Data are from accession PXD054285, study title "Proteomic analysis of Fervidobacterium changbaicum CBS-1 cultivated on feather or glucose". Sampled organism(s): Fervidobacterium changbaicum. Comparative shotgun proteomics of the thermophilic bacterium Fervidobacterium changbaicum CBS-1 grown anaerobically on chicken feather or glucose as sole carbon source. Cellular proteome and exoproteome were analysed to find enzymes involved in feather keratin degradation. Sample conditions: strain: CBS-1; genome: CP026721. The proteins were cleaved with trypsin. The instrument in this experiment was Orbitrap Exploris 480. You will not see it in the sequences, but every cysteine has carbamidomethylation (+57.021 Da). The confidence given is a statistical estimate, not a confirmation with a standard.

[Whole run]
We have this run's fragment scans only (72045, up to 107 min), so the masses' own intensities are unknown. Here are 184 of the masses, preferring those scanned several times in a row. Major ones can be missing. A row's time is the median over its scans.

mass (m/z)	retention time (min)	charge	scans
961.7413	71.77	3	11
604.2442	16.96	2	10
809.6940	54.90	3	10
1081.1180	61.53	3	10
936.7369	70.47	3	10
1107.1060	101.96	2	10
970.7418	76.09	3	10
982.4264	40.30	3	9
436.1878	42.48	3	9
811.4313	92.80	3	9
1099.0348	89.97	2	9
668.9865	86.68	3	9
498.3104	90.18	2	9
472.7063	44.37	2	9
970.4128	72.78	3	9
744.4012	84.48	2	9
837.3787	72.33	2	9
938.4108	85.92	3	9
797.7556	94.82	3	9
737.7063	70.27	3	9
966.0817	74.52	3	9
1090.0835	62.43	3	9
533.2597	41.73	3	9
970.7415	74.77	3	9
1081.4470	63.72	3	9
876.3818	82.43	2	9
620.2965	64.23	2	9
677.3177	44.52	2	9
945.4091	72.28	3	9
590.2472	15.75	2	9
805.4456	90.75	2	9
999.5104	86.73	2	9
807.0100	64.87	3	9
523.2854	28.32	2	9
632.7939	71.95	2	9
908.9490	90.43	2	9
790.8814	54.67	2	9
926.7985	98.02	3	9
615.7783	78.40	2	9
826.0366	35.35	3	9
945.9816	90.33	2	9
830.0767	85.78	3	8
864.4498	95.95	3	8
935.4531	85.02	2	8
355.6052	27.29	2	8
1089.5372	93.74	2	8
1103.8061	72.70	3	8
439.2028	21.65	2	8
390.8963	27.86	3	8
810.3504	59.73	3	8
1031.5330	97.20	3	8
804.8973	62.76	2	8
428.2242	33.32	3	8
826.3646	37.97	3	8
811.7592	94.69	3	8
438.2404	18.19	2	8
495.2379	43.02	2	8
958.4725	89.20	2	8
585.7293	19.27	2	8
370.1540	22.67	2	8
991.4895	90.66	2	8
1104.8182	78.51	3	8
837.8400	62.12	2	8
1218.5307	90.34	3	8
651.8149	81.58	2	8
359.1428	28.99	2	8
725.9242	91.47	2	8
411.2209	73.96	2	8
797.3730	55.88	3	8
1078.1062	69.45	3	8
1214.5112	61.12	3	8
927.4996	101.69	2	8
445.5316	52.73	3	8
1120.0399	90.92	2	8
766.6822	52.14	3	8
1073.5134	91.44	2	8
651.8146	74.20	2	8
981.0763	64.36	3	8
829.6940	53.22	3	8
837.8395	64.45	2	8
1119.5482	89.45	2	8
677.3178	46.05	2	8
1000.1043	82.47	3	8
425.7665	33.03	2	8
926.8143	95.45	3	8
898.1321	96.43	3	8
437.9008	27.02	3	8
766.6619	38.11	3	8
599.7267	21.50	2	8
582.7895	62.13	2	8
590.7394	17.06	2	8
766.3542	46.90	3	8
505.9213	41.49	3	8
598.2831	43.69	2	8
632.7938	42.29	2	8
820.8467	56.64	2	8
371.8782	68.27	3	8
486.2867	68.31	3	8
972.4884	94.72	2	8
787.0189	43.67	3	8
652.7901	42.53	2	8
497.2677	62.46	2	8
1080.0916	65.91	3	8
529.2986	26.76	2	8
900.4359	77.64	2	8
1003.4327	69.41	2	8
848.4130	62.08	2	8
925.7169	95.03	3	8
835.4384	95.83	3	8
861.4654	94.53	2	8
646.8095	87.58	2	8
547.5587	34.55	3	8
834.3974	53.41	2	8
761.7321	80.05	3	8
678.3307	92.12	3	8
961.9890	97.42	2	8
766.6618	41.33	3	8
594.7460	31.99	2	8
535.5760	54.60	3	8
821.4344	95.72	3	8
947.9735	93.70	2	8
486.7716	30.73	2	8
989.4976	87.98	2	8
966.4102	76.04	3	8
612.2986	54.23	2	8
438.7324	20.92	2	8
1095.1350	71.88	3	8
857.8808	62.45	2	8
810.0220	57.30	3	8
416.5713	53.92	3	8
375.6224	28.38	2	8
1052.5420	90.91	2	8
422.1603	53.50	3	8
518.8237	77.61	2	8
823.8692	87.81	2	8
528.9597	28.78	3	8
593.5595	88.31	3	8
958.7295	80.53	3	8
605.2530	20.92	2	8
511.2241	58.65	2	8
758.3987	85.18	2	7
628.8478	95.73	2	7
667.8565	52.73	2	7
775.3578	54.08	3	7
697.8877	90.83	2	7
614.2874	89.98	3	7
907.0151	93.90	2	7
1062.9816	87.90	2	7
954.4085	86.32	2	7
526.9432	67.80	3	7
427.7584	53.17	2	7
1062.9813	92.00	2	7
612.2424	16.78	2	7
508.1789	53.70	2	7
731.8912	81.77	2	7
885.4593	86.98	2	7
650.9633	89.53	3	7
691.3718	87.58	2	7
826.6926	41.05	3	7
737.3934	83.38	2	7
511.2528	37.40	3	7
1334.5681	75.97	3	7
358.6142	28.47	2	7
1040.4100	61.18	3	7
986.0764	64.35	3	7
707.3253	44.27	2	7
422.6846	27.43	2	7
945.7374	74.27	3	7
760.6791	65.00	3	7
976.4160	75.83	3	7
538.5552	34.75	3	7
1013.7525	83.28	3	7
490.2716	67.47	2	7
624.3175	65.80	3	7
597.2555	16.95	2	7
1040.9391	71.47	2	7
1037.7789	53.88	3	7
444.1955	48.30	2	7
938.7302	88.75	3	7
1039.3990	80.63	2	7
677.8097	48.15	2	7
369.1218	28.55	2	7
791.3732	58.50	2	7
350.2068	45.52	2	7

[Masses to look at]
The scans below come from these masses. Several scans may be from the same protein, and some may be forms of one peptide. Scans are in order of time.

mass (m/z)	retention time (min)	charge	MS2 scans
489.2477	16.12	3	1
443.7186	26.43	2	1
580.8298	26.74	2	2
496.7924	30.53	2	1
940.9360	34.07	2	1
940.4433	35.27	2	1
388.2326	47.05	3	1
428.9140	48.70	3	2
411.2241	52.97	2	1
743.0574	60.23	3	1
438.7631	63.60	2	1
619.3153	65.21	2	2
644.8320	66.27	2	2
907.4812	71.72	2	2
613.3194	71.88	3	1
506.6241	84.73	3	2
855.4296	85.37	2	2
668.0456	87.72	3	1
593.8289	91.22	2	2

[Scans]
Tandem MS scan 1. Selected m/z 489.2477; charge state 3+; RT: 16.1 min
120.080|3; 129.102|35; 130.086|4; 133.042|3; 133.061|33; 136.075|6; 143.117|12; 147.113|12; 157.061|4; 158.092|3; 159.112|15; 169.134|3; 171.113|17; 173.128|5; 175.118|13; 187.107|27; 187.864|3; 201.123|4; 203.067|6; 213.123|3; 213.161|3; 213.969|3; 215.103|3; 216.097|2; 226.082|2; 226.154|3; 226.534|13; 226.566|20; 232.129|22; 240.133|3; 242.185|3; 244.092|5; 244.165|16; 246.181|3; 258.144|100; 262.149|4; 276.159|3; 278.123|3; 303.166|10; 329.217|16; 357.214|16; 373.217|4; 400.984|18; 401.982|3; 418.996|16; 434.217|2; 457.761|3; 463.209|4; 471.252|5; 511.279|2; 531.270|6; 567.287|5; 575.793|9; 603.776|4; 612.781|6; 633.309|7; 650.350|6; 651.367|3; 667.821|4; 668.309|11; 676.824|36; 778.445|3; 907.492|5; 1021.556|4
Fragment assignments:
147.113  y1 +K
276.159  y2 +E
650.350  y5 +ARF
778.445  y6 +K
907.492  y7 +E
1021.556  y8 +N
511.279  y8++
575.793  y9++ +E
633.309  y10++ +D
676.824  y11++ +S
201.123  b2 +IS
129.102  y1-H2O
130.086  y1-NH3
258.144  y2-H2O
567.287  y9-NH3++
667.821  y11-H2O++
668.309  y11-NH3++
173.128  a2
120.080  F immonium
Leading candidate: ISDENEKARFEK (almost certain, 99%)

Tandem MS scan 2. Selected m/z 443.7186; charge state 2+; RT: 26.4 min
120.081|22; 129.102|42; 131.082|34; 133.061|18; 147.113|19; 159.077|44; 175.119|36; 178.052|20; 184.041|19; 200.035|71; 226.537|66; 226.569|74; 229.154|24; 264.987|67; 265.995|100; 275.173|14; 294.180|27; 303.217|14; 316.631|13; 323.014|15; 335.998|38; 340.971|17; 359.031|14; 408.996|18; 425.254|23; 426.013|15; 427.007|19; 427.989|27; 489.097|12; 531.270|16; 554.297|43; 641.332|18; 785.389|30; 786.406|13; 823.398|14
Fragment assignments:
147.113  y1 +K
294.180  y2 +F
554.297  y4 +PY
641.332  y5 +S
785.389  y7 +GS
159.077  b2 +TG
129.102  y1-H2O
131.082  a2
120.081  F immonium
Leading candidate: TGSSPYFK (highly likely, 95%)

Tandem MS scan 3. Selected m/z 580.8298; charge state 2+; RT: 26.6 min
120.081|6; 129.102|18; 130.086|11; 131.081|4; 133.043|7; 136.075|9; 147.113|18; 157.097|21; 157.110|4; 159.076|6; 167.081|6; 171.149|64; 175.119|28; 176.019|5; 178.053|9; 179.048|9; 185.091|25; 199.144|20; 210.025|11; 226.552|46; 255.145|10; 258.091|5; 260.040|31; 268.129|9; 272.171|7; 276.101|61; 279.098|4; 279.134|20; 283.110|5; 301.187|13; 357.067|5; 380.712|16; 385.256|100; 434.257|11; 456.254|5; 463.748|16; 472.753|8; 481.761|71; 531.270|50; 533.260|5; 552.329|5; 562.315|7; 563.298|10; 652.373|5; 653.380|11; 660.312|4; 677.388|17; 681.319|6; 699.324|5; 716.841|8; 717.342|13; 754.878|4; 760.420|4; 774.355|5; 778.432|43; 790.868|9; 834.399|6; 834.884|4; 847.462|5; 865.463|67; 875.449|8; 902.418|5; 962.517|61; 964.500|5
Fragment assignments:
147.113  y1 +K
434.257  y4 +STV
677.388  y7 +GSV
778.432  y8 +T
865.463  y9 +S
962.517  y10 +P
481.761  y10++
199.144  b2 +VV
129.102  y1-H2O
130.086  y1-NH3
760.420  y8-H2O
380.712  y8-H2O++
472.753  y10-H2O++
171.149  a2
Leading candidate: VVPSTGSVSTVK (almost certain, 99%)

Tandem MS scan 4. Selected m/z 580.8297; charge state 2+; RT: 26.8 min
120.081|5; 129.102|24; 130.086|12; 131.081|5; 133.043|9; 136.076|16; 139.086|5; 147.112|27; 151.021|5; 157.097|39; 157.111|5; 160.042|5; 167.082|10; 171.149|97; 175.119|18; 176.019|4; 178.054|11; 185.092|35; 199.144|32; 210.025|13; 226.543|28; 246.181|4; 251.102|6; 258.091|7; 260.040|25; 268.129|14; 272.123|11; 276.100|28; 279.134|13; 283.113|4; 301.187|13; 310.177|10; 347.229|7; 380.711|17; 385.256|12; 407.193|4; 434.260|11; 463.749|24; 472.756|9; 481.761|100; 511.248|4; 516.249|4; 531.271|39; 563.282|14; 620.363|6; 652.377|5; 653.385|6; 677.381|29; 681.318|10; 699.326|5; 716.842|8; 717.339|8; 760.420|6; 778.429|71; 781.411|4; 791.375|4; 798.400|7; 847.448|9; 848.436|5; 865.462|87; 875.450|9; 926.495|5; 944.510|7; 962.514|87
Same precursor as scan 3 and at about the same time. Recurring here: scan 3's b2, y1, y4, y7, y8, y9, y10 and y10++.
Fragment assignments:
147.112  y1 +K
246.181  y2 +V
347.229  y3 +T
434.260  y4 +S
620.363  y6 +SV
677.381  y7 +G
778.429  y8 +T
865.462  y9 +S
962.514  y10 +P
481.761  y10++
199.144  b2 +VV
129.102  y1-H2O
130.086  y1-NH3
760.420  y8-H2O
380.711  y8-H2O++
847.448  y9-H2O
848.436  y9-NH3
944.510  y10-H2O
472.756  y10-H2O++
171.149  a2
157.097  internal-PS-CO
167.082  internal-PS-H2O
185.092  internal-PS
Leading candidate: VVPSTGSVSTVK (almost certain, 99%)

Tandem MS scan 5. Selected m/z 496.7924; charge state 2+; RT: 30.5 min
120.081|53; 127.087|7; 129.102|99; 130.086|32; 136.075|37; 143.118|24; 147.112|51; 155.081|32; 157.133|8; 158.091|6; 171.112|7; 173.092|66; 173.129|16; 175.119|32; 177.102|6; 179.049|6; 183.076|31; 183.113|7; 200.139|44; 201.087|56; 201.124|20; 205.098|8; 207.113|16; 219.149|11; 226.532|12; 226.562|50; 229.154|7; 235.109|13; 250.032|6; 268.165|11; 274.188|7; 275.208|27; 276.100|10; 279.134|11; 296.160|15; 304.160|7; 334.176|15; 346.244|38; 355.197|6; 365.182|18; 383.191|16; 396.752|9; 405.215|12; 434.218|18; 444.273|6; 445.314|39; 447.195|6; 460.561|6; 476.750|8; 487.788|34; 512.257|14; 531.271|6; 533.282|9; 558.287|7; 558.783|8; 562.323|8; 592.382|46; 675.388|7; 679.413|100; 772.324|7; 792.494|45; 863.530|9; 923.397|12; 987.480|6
Fragment assignments:
147.112  y1 +K
275.208  y2 +K
346.244  y3 +A
445.314  y4 +V
592.382  y5 +F
679.413  y6 +S
792.494  y7 +L
396.752  y7++
863.530  y8 +A
201.087  b2 +EA
129.102  y1-H2O
130.086  y1-NH3
183.076  b2-H2O
296.160  b3-H2O
383.191  b4-H2O
173.092  a2
487.788  parent-H2O++
143.118  internal-VA-CO
171.112  internal-VA
173.129  internal-LS-CO
183.113  internal-LS-H2O
200.139  internal-AK
201.124  internal-LS
207.113  internal-SF-CO
235.109  internal-SF
334.176  internal-SFV
405.215  internal-SFVA
120.081  F immonium
Leading candidate: EALSFVAKK (almost certain, 99%)

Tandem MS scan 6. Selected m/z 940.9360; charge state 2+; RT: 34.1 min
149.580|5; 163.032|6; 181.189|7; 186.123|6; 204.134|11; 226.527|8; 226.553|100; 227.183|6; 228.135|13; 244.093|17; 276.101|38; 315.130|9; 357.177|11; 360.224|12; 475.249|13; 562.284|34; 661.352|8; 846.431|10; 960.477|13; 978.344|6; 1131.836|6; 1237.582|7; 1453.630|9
Fragment assignments:
204.134  y2 +GK
360.224  y4 +GV
475.249  y5 +N[+0.9840]
562.284  y6 +S
661.352  y7 +V
846.431  y9 +NA
960.477  y10 +N
1237.582  y12 +NY
228.135  b2 +IN
357.177  b3 +E
186.123  y2-H2O
315.130  internal-NEA
Leading candidate: INEASENYNNAVSN[+0.9840]GVGK (almost certain, 98%)

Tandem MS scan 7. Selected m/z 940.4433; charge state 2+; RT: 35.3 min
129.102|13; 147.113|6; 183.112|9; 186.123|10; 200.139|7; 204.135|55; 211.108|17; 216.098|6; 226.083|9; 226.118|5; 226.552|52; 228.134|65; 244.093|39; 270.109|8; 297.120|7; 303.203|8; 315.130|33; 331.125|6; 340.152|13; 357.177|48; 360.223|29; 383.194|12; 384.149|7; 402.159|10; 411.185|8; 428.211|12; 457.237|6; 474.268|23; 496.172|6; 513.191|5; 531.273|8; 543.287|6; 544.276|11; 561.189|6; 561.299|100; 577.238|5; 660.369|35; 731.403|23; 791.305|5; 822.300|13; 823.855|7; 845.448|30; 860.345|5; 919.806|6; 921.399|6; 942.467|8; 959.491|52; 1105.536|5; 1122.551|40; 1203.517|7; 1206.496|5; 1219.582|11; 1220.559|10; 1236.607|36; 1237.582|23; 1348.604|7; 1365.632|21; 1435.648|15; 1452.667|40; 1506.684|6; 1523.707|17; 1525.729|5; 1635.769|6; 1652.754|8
Relative to scan 6, the neutral mass is about 0.99 Da lighter. The peaks in common include scan 6's b2, b3, y2 and y4. Moved by the same mass: that scan's y5 to 474.268, y6 to 561.299, y7 to 660.369, y9 to 845.448, y10 to 959.491.
Fragment assignments:
147.113  y1 +K
204.135  y2 +G
303.203  y3 +V
360.223  y4 +G
474.268  y5 +N
561.299  y6 +S
660.369  y7 +V
731.403  y8 +A
845.448  y9 +N
959.491  y10 +N
1122.551  y11 +Y
1236.607  y12 +N
1365.632  y13 +E
1452.667  y14 +S
1523.707  y15 +A
1652.754  y16 +E
228.134  b2 +IN
357.177  b3 +E
428.211  b4 +A
921.399  b8
129.102  y1-H2O
186.123  y2-H2O
457.237  y5-NH3
543.287  y6-H2O
544.276  y6-NH3
942.467  y10-NH3
1105.536  y11-NH3
1219.582  y12-NH3
1348.604  y13-NH3
1435.648  y14-NH3
1506.684  y15-NH3
211.108  b2-NH3
340.152  b3-NH3
411.185  b4-NH3
200.139  a2
216.098  internal-NE-CO
226.083  internal-NE-H2O
244.093  internal-NE
297.120  internal-NEA-H2O
315.130  internal-NEA
331.125  internal-SEN
402.159  internal-NEAS
Leading candidate: INEASENYNNAVSNGVGK (almost certain, 99%)

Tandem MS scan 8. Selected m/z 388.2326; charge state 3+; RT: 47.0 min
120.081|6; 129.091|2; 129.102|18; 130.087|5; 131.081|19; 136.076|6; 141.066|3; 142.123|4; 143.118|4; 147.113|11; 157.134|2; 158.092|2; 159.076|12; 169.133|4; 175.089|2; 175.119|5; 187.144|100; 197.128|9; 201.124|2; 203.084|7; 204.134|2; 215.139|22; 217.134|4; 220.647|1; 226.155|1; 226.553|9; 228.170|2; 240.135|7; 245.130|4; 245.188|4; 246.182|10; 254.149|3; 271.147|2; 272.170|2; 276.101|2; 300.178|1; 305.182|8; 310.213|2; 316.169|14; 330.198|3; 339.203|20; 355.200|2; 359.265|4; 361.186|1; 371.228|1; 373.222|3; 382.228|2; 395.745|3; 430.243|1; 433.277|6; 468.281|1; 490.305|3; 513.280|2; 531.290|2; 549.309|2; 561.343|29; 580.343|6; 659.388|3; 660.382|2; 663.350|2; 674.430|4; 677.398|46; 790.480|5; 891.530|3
Fragment assignments:
147.113  y1 +K
305.182  y3 +GT
433.277  y4 +K
580.343  y5 +F
677.398  y6 +P
339.203  y6++
790.480  y7 +I
395.745  y7++
891.530  y8 +T
159.076  b2 +GT
129.102  y1-H2O
130.087  y1-NH3
659.388  y6-H2O
330.198  y6-H2O++
141.066  b2-H2O
254.149  b3-H2O
355.200  b4-H2O
468.281  b5-H2O
131.081  a2
382.228  parent-H2O+++
373.222  internal-PFK
430.243  internal-PFKG
531.290  internal-PFKGT
120.081  F immonium
Leading candidate: GTLTIPFKGTK (almost certain, 99%)
Likely also present: TLAMIVK/2 at m/z 388.24, with b2 215.139, y2 246.182, y3 359.265, y4 490.305, y5 561.343, y6 674.430

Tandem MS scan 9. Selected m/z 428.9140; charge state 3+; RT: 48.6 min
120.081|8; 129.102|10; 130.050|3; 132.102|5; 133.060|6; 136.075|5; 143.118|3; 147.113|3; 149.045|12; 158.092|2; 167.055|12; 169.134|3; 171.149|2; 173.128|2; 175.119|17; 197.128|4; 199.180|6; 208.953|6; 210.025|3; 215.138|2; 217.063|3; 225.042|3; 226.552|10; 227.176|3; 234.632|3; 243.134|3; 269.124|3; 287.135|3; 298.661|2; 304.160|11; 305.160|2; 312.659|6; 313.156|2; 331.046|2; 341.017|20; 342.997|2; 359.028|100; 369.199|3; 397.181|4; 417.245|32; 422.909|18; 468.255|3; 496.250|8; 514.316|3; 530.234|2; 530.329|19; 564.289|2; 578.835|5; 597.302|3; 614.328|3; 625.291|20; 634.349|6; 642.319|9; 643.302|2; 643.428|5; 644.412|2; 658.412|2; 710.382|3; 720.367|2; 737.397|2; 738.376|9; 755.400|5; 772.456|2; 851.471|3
Fragment assignments:
175.119  y1 +R
304.160  y2 +E
417.245  y3 +I
530.329  y4 +L
772.456  y6 +EL
514.316  y8++ +RV
578.835  y9++ +E
642.319  b5
755.400  b6 +L
158.092  y1-NH3
287.135  y2-NH3
397.181  b3-NH3
496.250  b4-NH3
625.291  b5-NH3
312.659  b5-H2O++
737.397  b6-H2O
738.376  b6-NH3
369.199  b6-H2O++
614.328  a5
422.909  parent-H2O+++
Leading candidate: QERVELLIER (almost certain, 99%)

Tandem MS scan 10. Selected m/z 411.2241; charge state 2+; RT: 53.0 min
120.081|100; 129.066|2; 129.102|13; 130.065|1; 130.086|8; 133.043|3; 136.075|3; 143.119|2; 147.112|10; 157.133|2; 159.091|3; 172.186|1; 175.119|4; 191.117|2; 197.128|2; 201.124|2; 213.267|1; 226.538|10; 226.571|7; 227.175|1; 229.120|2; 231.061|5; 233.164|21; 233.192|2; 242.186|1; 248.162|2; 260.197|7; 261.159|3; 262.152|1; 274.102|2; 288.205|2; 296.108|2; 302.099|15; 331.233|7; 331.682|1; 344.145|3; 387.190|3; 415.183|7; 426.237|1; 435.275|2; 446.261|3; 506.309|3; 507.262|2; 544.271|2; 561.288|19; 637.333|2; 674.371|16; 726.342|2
Fragment assignments:
147.112  y1 +K
260.197  y2 +L
331.233  y3 +A
446.261  y4 +D
561.288  y5 +D
674.371  y6 +L
261.159  b2 +FL
129.102  y1-H2O
130.086  y1-NH3
242.186  y2-H2O
233.164  a2
201.124  internal-LD-CO
229.120  internal-LD
231.061  internal-DD
302.099  internal-DDA
344.145  internal-LDD
415.183  internal-LDDA
120.081  F immonium
Leading candidate: FLDDALK (almost certain, 98%)

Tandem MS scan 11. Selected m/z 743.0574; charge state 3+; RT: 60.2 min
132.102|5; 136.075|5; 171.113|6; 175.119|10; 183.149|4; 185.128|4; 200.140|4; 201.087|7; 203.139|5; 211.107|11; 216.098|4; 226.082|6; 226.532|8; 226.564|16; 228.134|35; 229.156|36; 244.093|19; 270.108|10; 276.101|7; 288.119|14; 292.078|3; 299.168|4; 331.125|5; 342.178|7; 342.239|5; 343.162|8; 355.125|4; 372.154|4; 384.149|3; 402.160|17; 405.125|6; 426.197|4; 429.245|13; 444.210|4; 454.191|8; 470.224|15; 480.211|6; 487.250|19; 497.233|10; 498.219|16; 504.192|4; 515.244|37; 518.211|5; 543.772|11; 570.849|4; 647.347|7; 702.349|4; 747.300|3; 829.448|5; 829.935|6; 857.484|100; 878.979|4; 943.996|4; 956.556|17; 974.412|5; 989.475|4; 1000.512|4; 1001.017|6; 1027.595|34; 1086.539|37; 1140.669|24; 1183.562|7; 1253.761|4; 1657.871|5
Fragment assignments:
175.119  y1 +R
647.347  y5
857.484  y7 +PL
429.245  y7++
956.556  y8 +V
1027.595  y9 +A
1140.669  y10 +I
570.849  y10++
1253.761  y11 +I
1657.871  y15
829.448  y15++
878.979  y16++ +V
1000.512  y18++ +NE
228.134  b2 +VQ
342.178  b3 +N
974.412  b9
211.107  b2-NH3
454.191  b4-NH3
1183.562  b11-NH3
200.140  a2
171.113  internal-AV
185.128  internal-IA
216.098  internal-NE-CO
226.082  internal-NE-H2O
244.093  internal-NE
343.162  internal-NEV
372.154  internal-QNE
405.125  internal-SDSD
1001.017  y18++ isotope
Leading candidate: VQNEVSDSDIIAVPLSKQER (almost certain, 99%)

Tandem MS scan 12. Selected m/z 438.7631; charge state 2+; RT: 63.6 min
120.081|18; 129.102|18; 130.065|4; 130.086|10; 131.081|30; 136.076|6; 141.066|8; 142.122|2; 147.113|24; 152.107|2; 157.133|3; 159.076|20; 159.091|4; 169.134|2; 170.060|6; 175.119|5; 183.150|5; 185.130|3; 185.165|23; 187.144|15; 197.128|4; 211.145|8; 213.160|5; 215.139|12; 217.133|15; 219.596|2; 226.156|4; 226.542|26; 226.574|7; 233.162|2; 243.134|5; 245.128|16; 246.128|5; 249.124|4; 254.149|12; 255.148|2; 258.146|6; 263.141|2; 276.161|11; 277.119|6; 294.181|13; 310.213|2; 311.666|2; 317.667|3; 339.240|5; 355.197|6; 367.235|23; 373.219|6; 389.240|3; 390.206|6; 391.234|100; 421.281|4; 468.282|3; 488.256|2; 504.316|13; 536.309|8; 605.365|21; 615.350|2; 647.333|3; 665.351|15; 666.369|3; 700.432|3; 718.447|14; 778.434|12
Against scan 8, the neutral mass is about 286.16 Da lighter. The peaks in common include scan 8's b2 and y1. Moved by the same mass: that scan's y5 to 294.181 (y2 here), y6 to 391.234 (y3 here), y7 to 504.316 (y4 here), y8 to 605.365 (y5 here).
Fragment assignments:
147.113  y1 +K
294.181  y2 +F
391.234  y3 +P
504.316  y4 +I
605.365  y5 +T
718.447  y6 +L
159.076  b2 +GT
129.102  y1-H2O
130.086  y1-NH3
700.432  y6-H2O
141.066  b2-H2O
254.149  b3-H2O
355.197  b4-H2O
468.282  b5-H2O
131.081  a2
183.150  internal-IP-CO
187.144  internal-TL-CO
197.128  internal-TL-H2O
211.145  internal-IP
215.139  internal-TL
217.133  internal-PF-CO
245.128  internal-PF
120.081  F immonium
Leading candidate: GTLTIPFK (almost certain, 99%)

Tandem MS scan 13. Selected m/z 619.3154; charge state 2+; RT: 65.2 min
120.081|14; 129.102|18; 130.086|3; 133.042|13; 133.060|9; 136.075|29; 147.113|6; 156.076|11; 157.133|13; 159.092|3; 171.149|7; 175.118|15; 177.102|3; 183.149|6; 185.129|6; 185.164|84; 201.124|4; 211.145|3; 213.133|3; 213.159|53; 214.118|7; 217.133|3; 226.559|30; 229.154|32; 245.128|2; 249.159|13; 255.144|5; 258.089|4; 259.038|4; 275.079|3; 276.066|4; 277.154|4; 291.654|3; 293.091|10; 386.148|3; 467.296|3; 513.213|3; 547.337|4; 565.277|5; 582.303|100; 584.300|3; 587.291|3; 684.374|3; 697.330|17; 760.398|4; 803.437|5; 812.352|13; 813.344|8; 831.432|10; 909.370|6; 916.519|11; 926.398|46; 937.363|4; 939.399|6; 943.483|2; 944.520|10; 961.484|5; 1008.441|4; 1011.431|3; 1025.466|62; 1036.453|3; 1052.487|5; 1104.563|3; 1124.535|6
Fragment assignments:
175.118  y1 +R
582.303  y4 +PFY
697.330  y5 +D
812.352  y6 +D
926.398  y7 +N
1025.466  y8 +V
1124.535  y9 +V
213.159  b2 +LV
565.277  y4-NH3
909.370  y7-NH3
1008.441  y8-NH3
185.164  a2
214.118  internal-VN
217.133  internal-PF-CO
245.128  internal-PF
120.081  F immonium
136.075  Y immonium
Leading candidate: LVVNDDPFYR (almost certain, 99%)

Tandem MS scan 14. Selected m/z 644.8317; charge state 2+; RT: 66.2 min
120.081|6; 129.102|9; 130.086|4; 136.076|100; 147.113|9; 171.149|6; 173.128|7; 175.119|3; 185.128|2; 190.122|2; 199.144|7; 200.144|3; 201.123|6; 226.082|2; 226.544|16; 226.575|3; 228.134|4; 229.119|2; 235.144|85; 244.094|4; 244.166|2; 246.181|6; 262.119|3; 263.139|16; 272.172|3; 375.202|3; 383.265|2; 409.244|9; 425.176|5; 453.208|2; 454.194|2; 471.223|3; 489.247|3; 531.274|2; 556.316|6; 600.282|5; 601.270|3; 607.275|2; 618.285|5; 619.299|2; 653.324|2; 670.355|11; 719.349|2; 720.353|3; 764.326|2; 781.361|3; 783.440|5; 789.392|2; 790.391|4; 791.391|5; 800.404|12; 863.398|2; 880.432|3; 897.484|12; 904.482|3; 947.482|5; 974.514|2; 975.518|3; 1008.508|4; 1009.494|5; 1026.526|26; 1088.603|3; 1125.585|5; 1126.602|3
Fragment assignments:
147.113  y1 +K
246.181  y2 +V
409.244  y3 +Y
556.316  y4 +F
670.355  y5 +N
783.440  y6 +I
897.484  y7 +N
1026.526  y8 +E
1125.585  y9 +V
263.139  b2 +YV
129.102  y1-H2O
130.086  y1-NH3
653.324  y5-NH3
1008.508  y8-H2O
1009.494  y8-NH3
863.398  b7-NH3
235.144  a2
201.123  internal-VE-CO
226.082  internal-EN-H2O
228.134  internal-NI
229.119  internal-VE
244.094  internal-EN
262.119  internal-NF
375.202  internal-INF
471.223  internal-ENIN
489.247  internal-NINF
120.081  F immonium
136.076  Y immonium
Leading candidate: YVENINFYVK (almost certain, 99%)

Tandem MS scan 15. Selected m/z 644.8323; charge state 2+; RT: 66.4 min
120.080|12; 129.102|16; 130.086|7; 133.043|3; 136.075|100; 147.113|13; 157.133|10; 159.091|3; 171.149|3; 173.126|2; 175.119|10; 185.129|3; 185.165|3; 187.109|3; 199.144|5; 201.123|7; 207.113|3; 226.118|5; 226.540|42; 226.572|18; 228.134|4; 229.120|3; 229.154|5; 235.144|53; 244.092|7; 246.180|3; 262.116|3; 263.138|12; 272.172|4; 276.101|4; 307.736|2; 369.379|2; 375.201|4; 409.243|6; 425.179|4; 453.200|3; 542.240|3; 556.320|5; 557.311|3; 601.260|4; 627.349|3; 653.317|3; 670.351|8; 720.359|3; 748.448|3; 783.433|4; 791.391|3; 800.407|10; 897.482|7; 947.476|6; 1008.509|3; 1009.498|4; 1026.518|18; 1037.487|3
The same precursor as scan 14 and at about the same time. Recurring here: that scan's y1, y2, y3, y4, y5, y6, y7 and y8.
Fragment assignments:
147.113  y1 +K
246.180  y2 +V
409.243  y3 +Y
556.320  y4 +F
670.351  y5 +N
783.433  y6 +I
897.482  y7 +N
1026.518  y8 +E
263.138  b2 +YV
129.102  y1-H2O
130.086  y1-NH3
229.154  y2-NH3
653.317  y5-NH3
1008.509  y8-H2O
1009.498  y8-NH3
235.144  a2
228.134  internal-NI
244.092  internal-EN
262.116  internal-NF
375.201  internal-INF
425.179  internal-NFY
120.080  F immonium
136.075  Y immonium
Leading candidate: YVENINFYVK (almost certain, 99%)

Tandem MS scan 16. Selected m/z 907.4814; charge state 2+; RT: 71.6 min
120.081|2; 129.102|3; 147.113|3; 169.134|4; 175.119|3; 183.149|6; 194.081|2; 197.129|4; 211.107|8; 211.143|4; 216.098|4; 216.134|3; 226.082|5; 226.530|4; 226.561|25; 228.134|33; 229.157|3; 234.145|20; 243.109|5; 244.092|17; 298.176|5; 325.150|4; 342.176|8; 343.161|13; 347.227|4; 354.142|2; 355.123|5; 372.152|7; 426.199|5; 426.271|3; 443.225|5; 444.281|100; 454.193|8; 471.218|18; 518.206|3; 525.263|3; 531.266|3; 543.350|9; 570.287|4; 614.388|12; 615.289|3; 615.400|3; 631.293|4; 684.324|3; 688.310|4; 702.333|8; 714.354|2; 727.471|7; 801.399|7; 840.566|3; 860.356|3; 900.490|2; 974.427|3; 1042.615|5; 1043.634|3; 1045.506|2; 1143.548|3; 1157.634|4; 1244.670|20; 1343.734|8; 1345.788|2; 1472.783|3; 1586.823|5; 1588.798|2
Relative to scan 11, the neutral mass is about 413.20 Da lighter. Recurring here: scan 11's b2 and b3. Shifted by that mass: scan 11's y5 to 234.145 (y2 here), y7 to 444.281 (y4 here), y8 to 543.350 (y5 here), y9 to 614.388 (y6 here), y10 to 727.471 (y7 here).
Fragment assignments:
147.113  y1 +K
234.145  y2 +S
347.227  y3 +L
444.281  y4 +P
543.350  y5 +V
614.388  y6 +A
727.471  y7 +I
840.566  y8 +I
1042.615  y10 +SD
1157.634  y11 +D
1244.670  y12 +S
1343.734  y13 +V
1472.783  y14 +E
1586.823  y15 +N
228.134  b2 +VQ
342.176  b3 +N
471.218  b4 +E
570.287  b5 +V
129.102  y1-H2O
216.134  y2-H2O
426.271  y4-H2O
211.107  b2-NH3
325.150  b3-NH3
454.193  b4-NH3
443.225  a4
169.134  internal-VP-CO
183.149  internal-PL-CO
197.129  internal-VP
211.143  internal-PL
216.098  internal-NE-CO
226.082  internal-NE-H2O
243.109  internal-QN
244.092  internal-NE
298.176  internal-PLS
343.161  internal-NEV
354.142  internal-QNE-H2O
372.152  internal-QNE
Leading candidate: VQNEVSDSDIIAVPLSK (almost certain, 99%)

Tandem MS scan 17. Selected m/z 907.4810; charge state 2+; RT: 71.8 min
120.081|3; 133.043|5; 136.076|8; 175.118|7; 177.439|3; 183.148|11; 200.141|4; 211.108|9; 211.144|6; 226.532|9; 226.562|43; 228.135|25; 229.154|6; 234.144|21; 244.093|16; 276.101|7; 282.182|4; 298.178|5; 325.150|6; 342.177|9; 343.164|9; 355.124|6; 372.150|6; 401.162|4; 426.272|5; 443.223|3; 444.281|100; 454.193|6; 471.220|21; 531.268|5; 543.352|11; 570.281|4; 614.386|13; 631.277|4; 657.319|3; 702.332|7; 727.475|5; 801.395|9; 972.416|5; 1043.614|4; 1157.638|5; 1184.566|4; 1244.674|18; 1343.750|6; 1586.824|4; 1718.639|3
Same precursor as scan 16 and at about the same time. The peaks in common include scan 16's y4, y5, y6, y7, y11, y12, y13 and y15.
Fragment assignments:
234.144  y2 +SK
444.281  y4 +PL
543.352  y5 +V
614.386  y6 +A
727.475  y7 +I
1157.638  y11
1244.674  y12 +S
1343.750  y13 +V
1586.824  y15 +NE
228.135  b2 +VQ
342.177  b3 +N
471.220  b4 +E
657.319  b6 +VS
426.272  y4-H2O
211.108  b2-NH3
325.150  b3-NH3
454.193  b4-NH3
200.141  a2
443.223  a4
183.148  internal-PL-CO
211.144  internal-PL
244.093  internal-NE
298.178  internal-PLS
372.150  internal-QNE
Leading candidate: VQNEVSDSDIIAVPLSK (almost certain, 99%)

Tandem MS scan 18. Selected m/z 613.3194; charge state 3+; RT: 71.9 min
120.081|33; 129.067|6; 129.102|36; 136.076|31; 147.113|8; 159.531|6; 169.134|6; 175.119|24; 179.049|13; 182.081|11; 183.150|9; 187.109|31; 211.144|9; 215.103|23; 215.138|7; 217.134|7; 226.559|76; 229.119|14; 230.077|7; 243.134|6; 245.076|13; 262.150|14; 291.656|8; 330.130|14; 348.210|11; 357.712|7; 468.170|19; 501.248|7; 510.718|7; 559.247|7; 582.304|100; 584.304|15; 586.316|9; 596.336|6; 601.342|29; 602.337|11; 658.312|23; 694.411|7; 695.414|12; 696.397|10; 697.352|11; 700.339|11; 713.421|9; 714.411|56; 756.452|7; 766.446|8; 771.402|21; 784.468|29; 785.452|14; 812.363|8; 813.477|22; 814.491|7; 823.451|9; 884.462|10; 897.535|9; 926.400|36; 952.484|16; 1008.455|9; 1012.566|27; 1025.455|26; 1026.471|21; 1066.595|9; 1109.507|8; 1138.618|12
Relative to scan 13, this peptide measures about 600.32 Da heavier. Shared peaks include scan 13's y1, y4, y6 and y7. Moved by the same mass: scan 13's b2 to 813.477 (b8 here).
Fragment assignments:
175.119  y1 +R
582.304  y4 +PFY
291.656  y4++
812.363  y6 +DD
926.400  y7 +N
714.411  b7
357.712  b7++
813.477  b8 +V
1008.455  y8-NH3
584.304  b6-NH3
696.397  b7-H2O
120.081  F immonium
136.076  Y immonium
Leading candidate: KSTGLNLVVNDDPFYR (highly likely, 90%)

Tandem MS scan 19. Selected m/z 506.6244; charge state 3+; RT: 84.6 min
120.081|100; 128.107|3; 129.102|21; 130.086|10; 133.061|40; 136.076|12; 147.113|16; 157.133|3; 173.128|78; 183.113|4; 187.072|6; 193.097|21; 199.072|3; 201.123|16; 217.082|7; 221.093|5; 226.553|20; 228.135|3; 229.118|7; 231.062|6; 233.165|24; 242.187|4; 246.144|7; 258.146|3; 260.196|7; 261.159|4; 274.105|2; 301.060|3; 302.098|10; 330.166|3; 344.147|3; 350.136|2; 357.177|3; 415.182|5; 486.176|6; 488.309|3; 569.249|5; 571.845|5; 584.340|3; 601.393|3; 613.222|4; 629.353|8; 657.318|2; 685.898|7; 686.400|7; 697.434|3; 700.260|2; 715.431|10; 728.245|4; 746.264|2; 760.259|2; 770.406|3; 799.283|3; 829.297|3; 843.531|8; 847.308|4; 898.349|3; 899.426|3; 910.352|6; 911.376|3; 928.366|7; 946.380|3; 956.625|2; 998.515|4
Relative to scan 10, the neutral mass is about 696.42 Da heavier. Recurring here: that scan's b2, y1 and y2.
Fragment assignments:
147.113  y1 +K
260.196  y2 +L
488.309  y4 +EV
601.393  y5 +I
715.431  y6 +N
843.531  y7 +K
956.625  y8 +L
571.845  y10++ +DA
629.353  y11++ +D
685.898  y12++ +L
261.159  b2 +FL
129.102  y1-H2O
130.086  y1-NH3
242.187  y2-H2O
697.434  y6-H2O
657.318  b6-H2O
233.165  a2
302.098  internal-DDA
344.147  internal-LDD
357.177  internal-NIE
415.182  internal-LDDA
120.081  F immonium
686.400  y12++ isotope
Leading candidate: FLDDALKNIEVLK (almost certain, 99%)

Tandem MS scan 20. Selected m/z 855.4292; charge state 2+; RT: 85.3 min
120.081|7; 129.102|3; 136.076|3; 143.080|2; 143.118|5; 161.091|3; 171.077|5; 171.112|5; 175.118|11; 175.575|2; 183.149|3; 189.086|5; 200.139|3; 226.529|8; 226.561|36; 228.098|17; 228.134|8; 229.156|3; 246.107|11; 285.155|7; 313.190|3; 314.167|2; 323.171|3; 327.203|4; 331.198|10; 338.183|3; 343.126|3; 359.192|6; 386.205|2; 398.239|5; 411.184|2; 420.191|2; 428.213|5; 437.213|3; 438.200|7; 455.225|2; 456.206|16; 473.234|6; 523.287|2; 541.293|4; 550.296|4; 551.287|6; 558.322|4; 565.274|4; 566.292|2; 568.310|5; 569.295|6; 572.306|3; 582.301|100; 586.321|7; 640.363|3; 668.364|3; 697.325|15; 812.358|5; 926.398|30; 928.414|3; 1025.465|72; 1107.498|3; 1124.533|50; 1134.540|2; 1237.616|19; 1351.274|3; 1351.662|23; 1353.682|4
Relative to scan 18, this peptide measures about 128.09 Da lighter. Recurring here: that scan's y1, y4, y6 and y7. Shifted by that mass: that scan's b7 to 586.321 (b6 here).
Fragment assignments:
175.118  y1 +R
338.183  y2 +Y
582.301  y4 +PF
697.325  y5 +D
812.358  y6 +D
926.398  y7 +N
1025.465  y8 +V
1124.533  y9 +V
1237.616  y10 +L
1351.662  y11 +N
189.086  b2 +ST
246.107  b3 +G
359.192  b4 +L
473.234  b5 +N
586.321  b6 +L
565.274  y4-NH3
1107.498  y9-NH3
171.077  b2-H2O
228.098  b3-H2O
455.225  b5-H2O
456.206  b5-NH3
568.310  b6-H2O
569.295  b6-NH3
668.364  b7-NH3
161.091  a2
331.198  a4
558.322  a6
143.118  internal-GL-CO
171.112  internal-GL
200.139  internal-LN-CO
228.134  internal-LN
285.155  internal-GLN
327.203  internal-NLV
386.205  internal-TGLN
398.239  internal-GLNL
428.213  internal-VVND
120.081  F immonium
136.076  Y immonium
Leading candidate: STGLNLVVNDDPFYR (almost certain, 99%)

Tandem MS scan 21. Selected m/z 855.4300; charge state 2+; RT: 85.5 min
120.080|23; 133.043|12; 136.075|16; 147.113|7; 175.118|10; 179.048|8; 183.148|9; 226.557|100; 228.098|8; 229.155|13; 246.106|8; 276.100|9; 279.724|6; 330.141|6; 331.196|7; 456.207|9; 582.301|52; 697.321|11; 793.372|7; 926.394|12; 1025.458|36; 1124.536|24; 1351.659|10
The same precursor as scan 20 and at about the same time. The peaks in common include scan 20's b3, y1, y4, y5, y7, y8, y9 and y11.
Fragment assignments:
175.118  y1 +R
582.301  y4 +PFY
697.321  y5 +D
926.394  y7 +ND
1025.458  y8 +V
1124.536  y9 +V
1351.659  y11 +NL
246.106  b3 +STG
228.098  b3-H2O
456.207  b5-NH3
120.080  F immonium
136.075  Y immonium
Leading candidate: STGLNLVVNDDPFYR (almost certain, 99%)

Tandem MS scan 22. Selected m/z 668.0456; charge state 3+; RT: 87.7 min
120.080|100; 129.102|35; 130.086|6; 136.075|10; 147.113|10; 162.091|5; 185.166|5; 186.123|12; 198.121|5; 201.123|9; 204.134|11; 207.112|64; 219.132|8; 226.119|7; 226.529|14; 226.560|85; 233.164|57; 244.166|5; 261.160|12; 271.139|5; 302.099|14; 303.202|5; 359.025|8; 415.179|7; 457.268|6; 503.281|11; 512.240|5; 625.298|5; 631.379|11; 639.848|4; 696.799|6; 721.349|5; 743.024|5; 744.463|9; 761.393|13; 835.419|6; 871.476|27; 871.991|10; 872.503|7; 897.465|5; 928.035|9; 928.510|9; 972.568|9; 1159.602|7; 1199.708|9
Compared with scan 19, this peptide measures about 484.26 Da heavier. Shared peaks include that scan's b2 and y1. Moved by the same mass, divided by the ion's charge: that scan's y2 to 744.463 (y7 here), y4 to 972.568 (y9 here), y6 to 1199.708 (y11 here), y11++ to 871.476 (y16++ here), y12++ to 928.035 (y17++ here).
Fragment assignments:
147.113  y1 +K
204.134  y2 +G
303.202  y3 +V
503.281  y5 +AE
631.379  y6 +K
744.463  y7 +L
972.568  y9 +EV
1199.708  y11 +NI
871.476  y16++
928.035  y17++ +L
261.160  b2 +FL
1159.602  b10
928.510  b17++
129.102  y1-H2O
130.086  y1-NH3
186.123  y2-H2O
233.164  a2
302.099  internal-DDA
120.080  F immonium
Leading candidate: FLDDALKNIEVLKAEVGK (almost certain, 99%)

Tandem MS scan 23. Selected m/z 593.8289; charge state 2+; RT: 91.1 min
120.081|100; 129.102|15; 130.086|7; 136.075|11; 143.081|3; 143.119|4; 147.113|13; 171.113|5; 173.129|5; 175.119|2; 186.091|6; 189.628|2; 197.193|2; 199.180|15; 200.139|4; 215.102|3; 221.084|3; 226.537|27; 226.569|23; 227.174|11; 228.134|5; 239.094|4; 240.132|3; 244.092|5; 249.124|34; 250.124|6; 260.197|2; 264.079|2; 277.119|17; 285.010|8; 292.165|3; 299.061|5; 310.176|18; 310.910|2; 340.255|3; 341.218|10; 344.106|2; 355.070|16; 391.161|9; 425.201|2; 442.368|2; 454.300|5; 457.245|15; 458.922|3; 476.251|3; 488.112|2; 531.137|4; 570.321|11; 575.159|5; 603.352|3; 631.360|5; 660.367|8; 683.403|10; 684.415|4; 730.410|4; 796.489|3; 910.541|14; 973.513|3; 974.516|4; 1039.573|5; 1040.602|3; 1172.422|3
Fragment assignments:
147.113  y1 +K
310.176  y2 +Y
457.245  y3 +F
570.321  y4 +L
683.403  y5 +L
796.489  y6 +L
910.541  y7 +N
1039.573  y8 +E
277.119  b2 +FE
391.161  b3 +N
730.410  b6 +LLL
129.102  y1-H2O
130.086  y1-NH3
292.165  y2-H2O
249.124  a2
199.180  internal-LL-CO
200.139  internal-NL-CO
227.174  internal-LL
228.134  internal-NL
244.092  internal-EN
341.218  internal-NLL
454.300  internal-NLLL
120.081  F immonium
136.075  Y immonium
Leading candidate: FENLLLFYK (almost certain, 99%)

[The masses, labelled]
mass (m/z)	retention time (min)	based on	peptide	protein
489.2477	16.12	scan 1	ISDENEKARFEK	Carbohydrate ABC transporter permease (A0AAE5XDI3)
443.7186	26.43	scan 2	TGSSPYFK	Carbohydrate ABC transporter permease (A0AAE5XDI3)
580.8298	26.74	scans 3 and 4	VVPSTGSVSTVK	Carbohydrate ABC transporter permease (A0AAE5XDI3)
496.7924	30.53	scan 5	EALSFVAKK	Carbohydrate ABC transporter permease (A0AAE5XDI3)
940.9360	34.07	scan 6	INEASENYNNAVSN[+0.9840]GVGK	Carbohydrate ABC transporter permease (A0AAE5XDI3)
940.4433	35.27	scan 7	INEASENYNNAVSNGVGK	Carbohydrate ABC transporter permease (A0AAE5XDI3)
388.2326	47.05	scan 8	GTLTIPFKGTK	Carbohydrate ABC transporter permease (A0AAE5XDI3)
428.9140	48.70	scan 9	QERVELLIER	Carbohydrate ABC transporter permease (A0AAE5XDI3)
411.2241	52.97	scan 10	FLDDALK	Carbohydrate ABC transporter permease (A0AAE5XDI3)
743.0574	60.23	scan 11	VQNEVSDSDIIAVPLSKQER	Carbohydrate ABC transporter permease (A0AAE5XDI3)
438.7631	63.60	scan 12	GTLTIPFK	Carbohydrate ABC transporter permease (A0AAE5XDI3)
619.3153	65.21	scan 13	LVVNDDPFYR	Carbohydrate ABC transporter permease (A0AAE5XDI3)
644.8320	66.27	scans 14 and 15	YVENINFYVK	Carbohydrate ABC transporter permease (A0AAE5XDI3)
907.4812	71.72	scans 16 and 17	VQNEVSDSDIIAVPLSK	Carbohydrate ABC transporter permease (A0AAE5XDI3)
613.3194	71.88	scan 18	KSTGLNLVVNDDPFYR	Carbohydrate ABC transporter permease (A0AAE5XDI3)
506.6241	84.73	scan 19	FLDDALKNIEVLK	Carbohydrate ABC transporter permease (A0AAE5XDI3)
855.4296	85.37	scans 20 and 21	STGLNLVVNDDPFYR	Carbohydrate ABC transporter permease (A0AAE5XDI3)
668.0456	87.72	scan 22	FLDDALKNIEVLKAEVGK	Carbohydrate ABC transporter permease (A0AAE5XDI3)
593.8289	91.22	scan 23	FENLLLFYK	Carbohydrate ABC transporter permease (A0AAE5XDI3)

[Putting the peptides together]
- Scans 1, 2, 3, 4, 5, 6, 7, 8, 9, 10, 11, 12, 13, 14, 15, 16, 17, 18, 19, 20, 21, 22 and 23: 18 peptides of Carbohydrate ABC transporter permease (CBS1_09110, A0AAE5XDI3). These scans cover residues 55-66, 72-106, 140-156, 186-215, 246-273 and 281-307 of its 716 residues.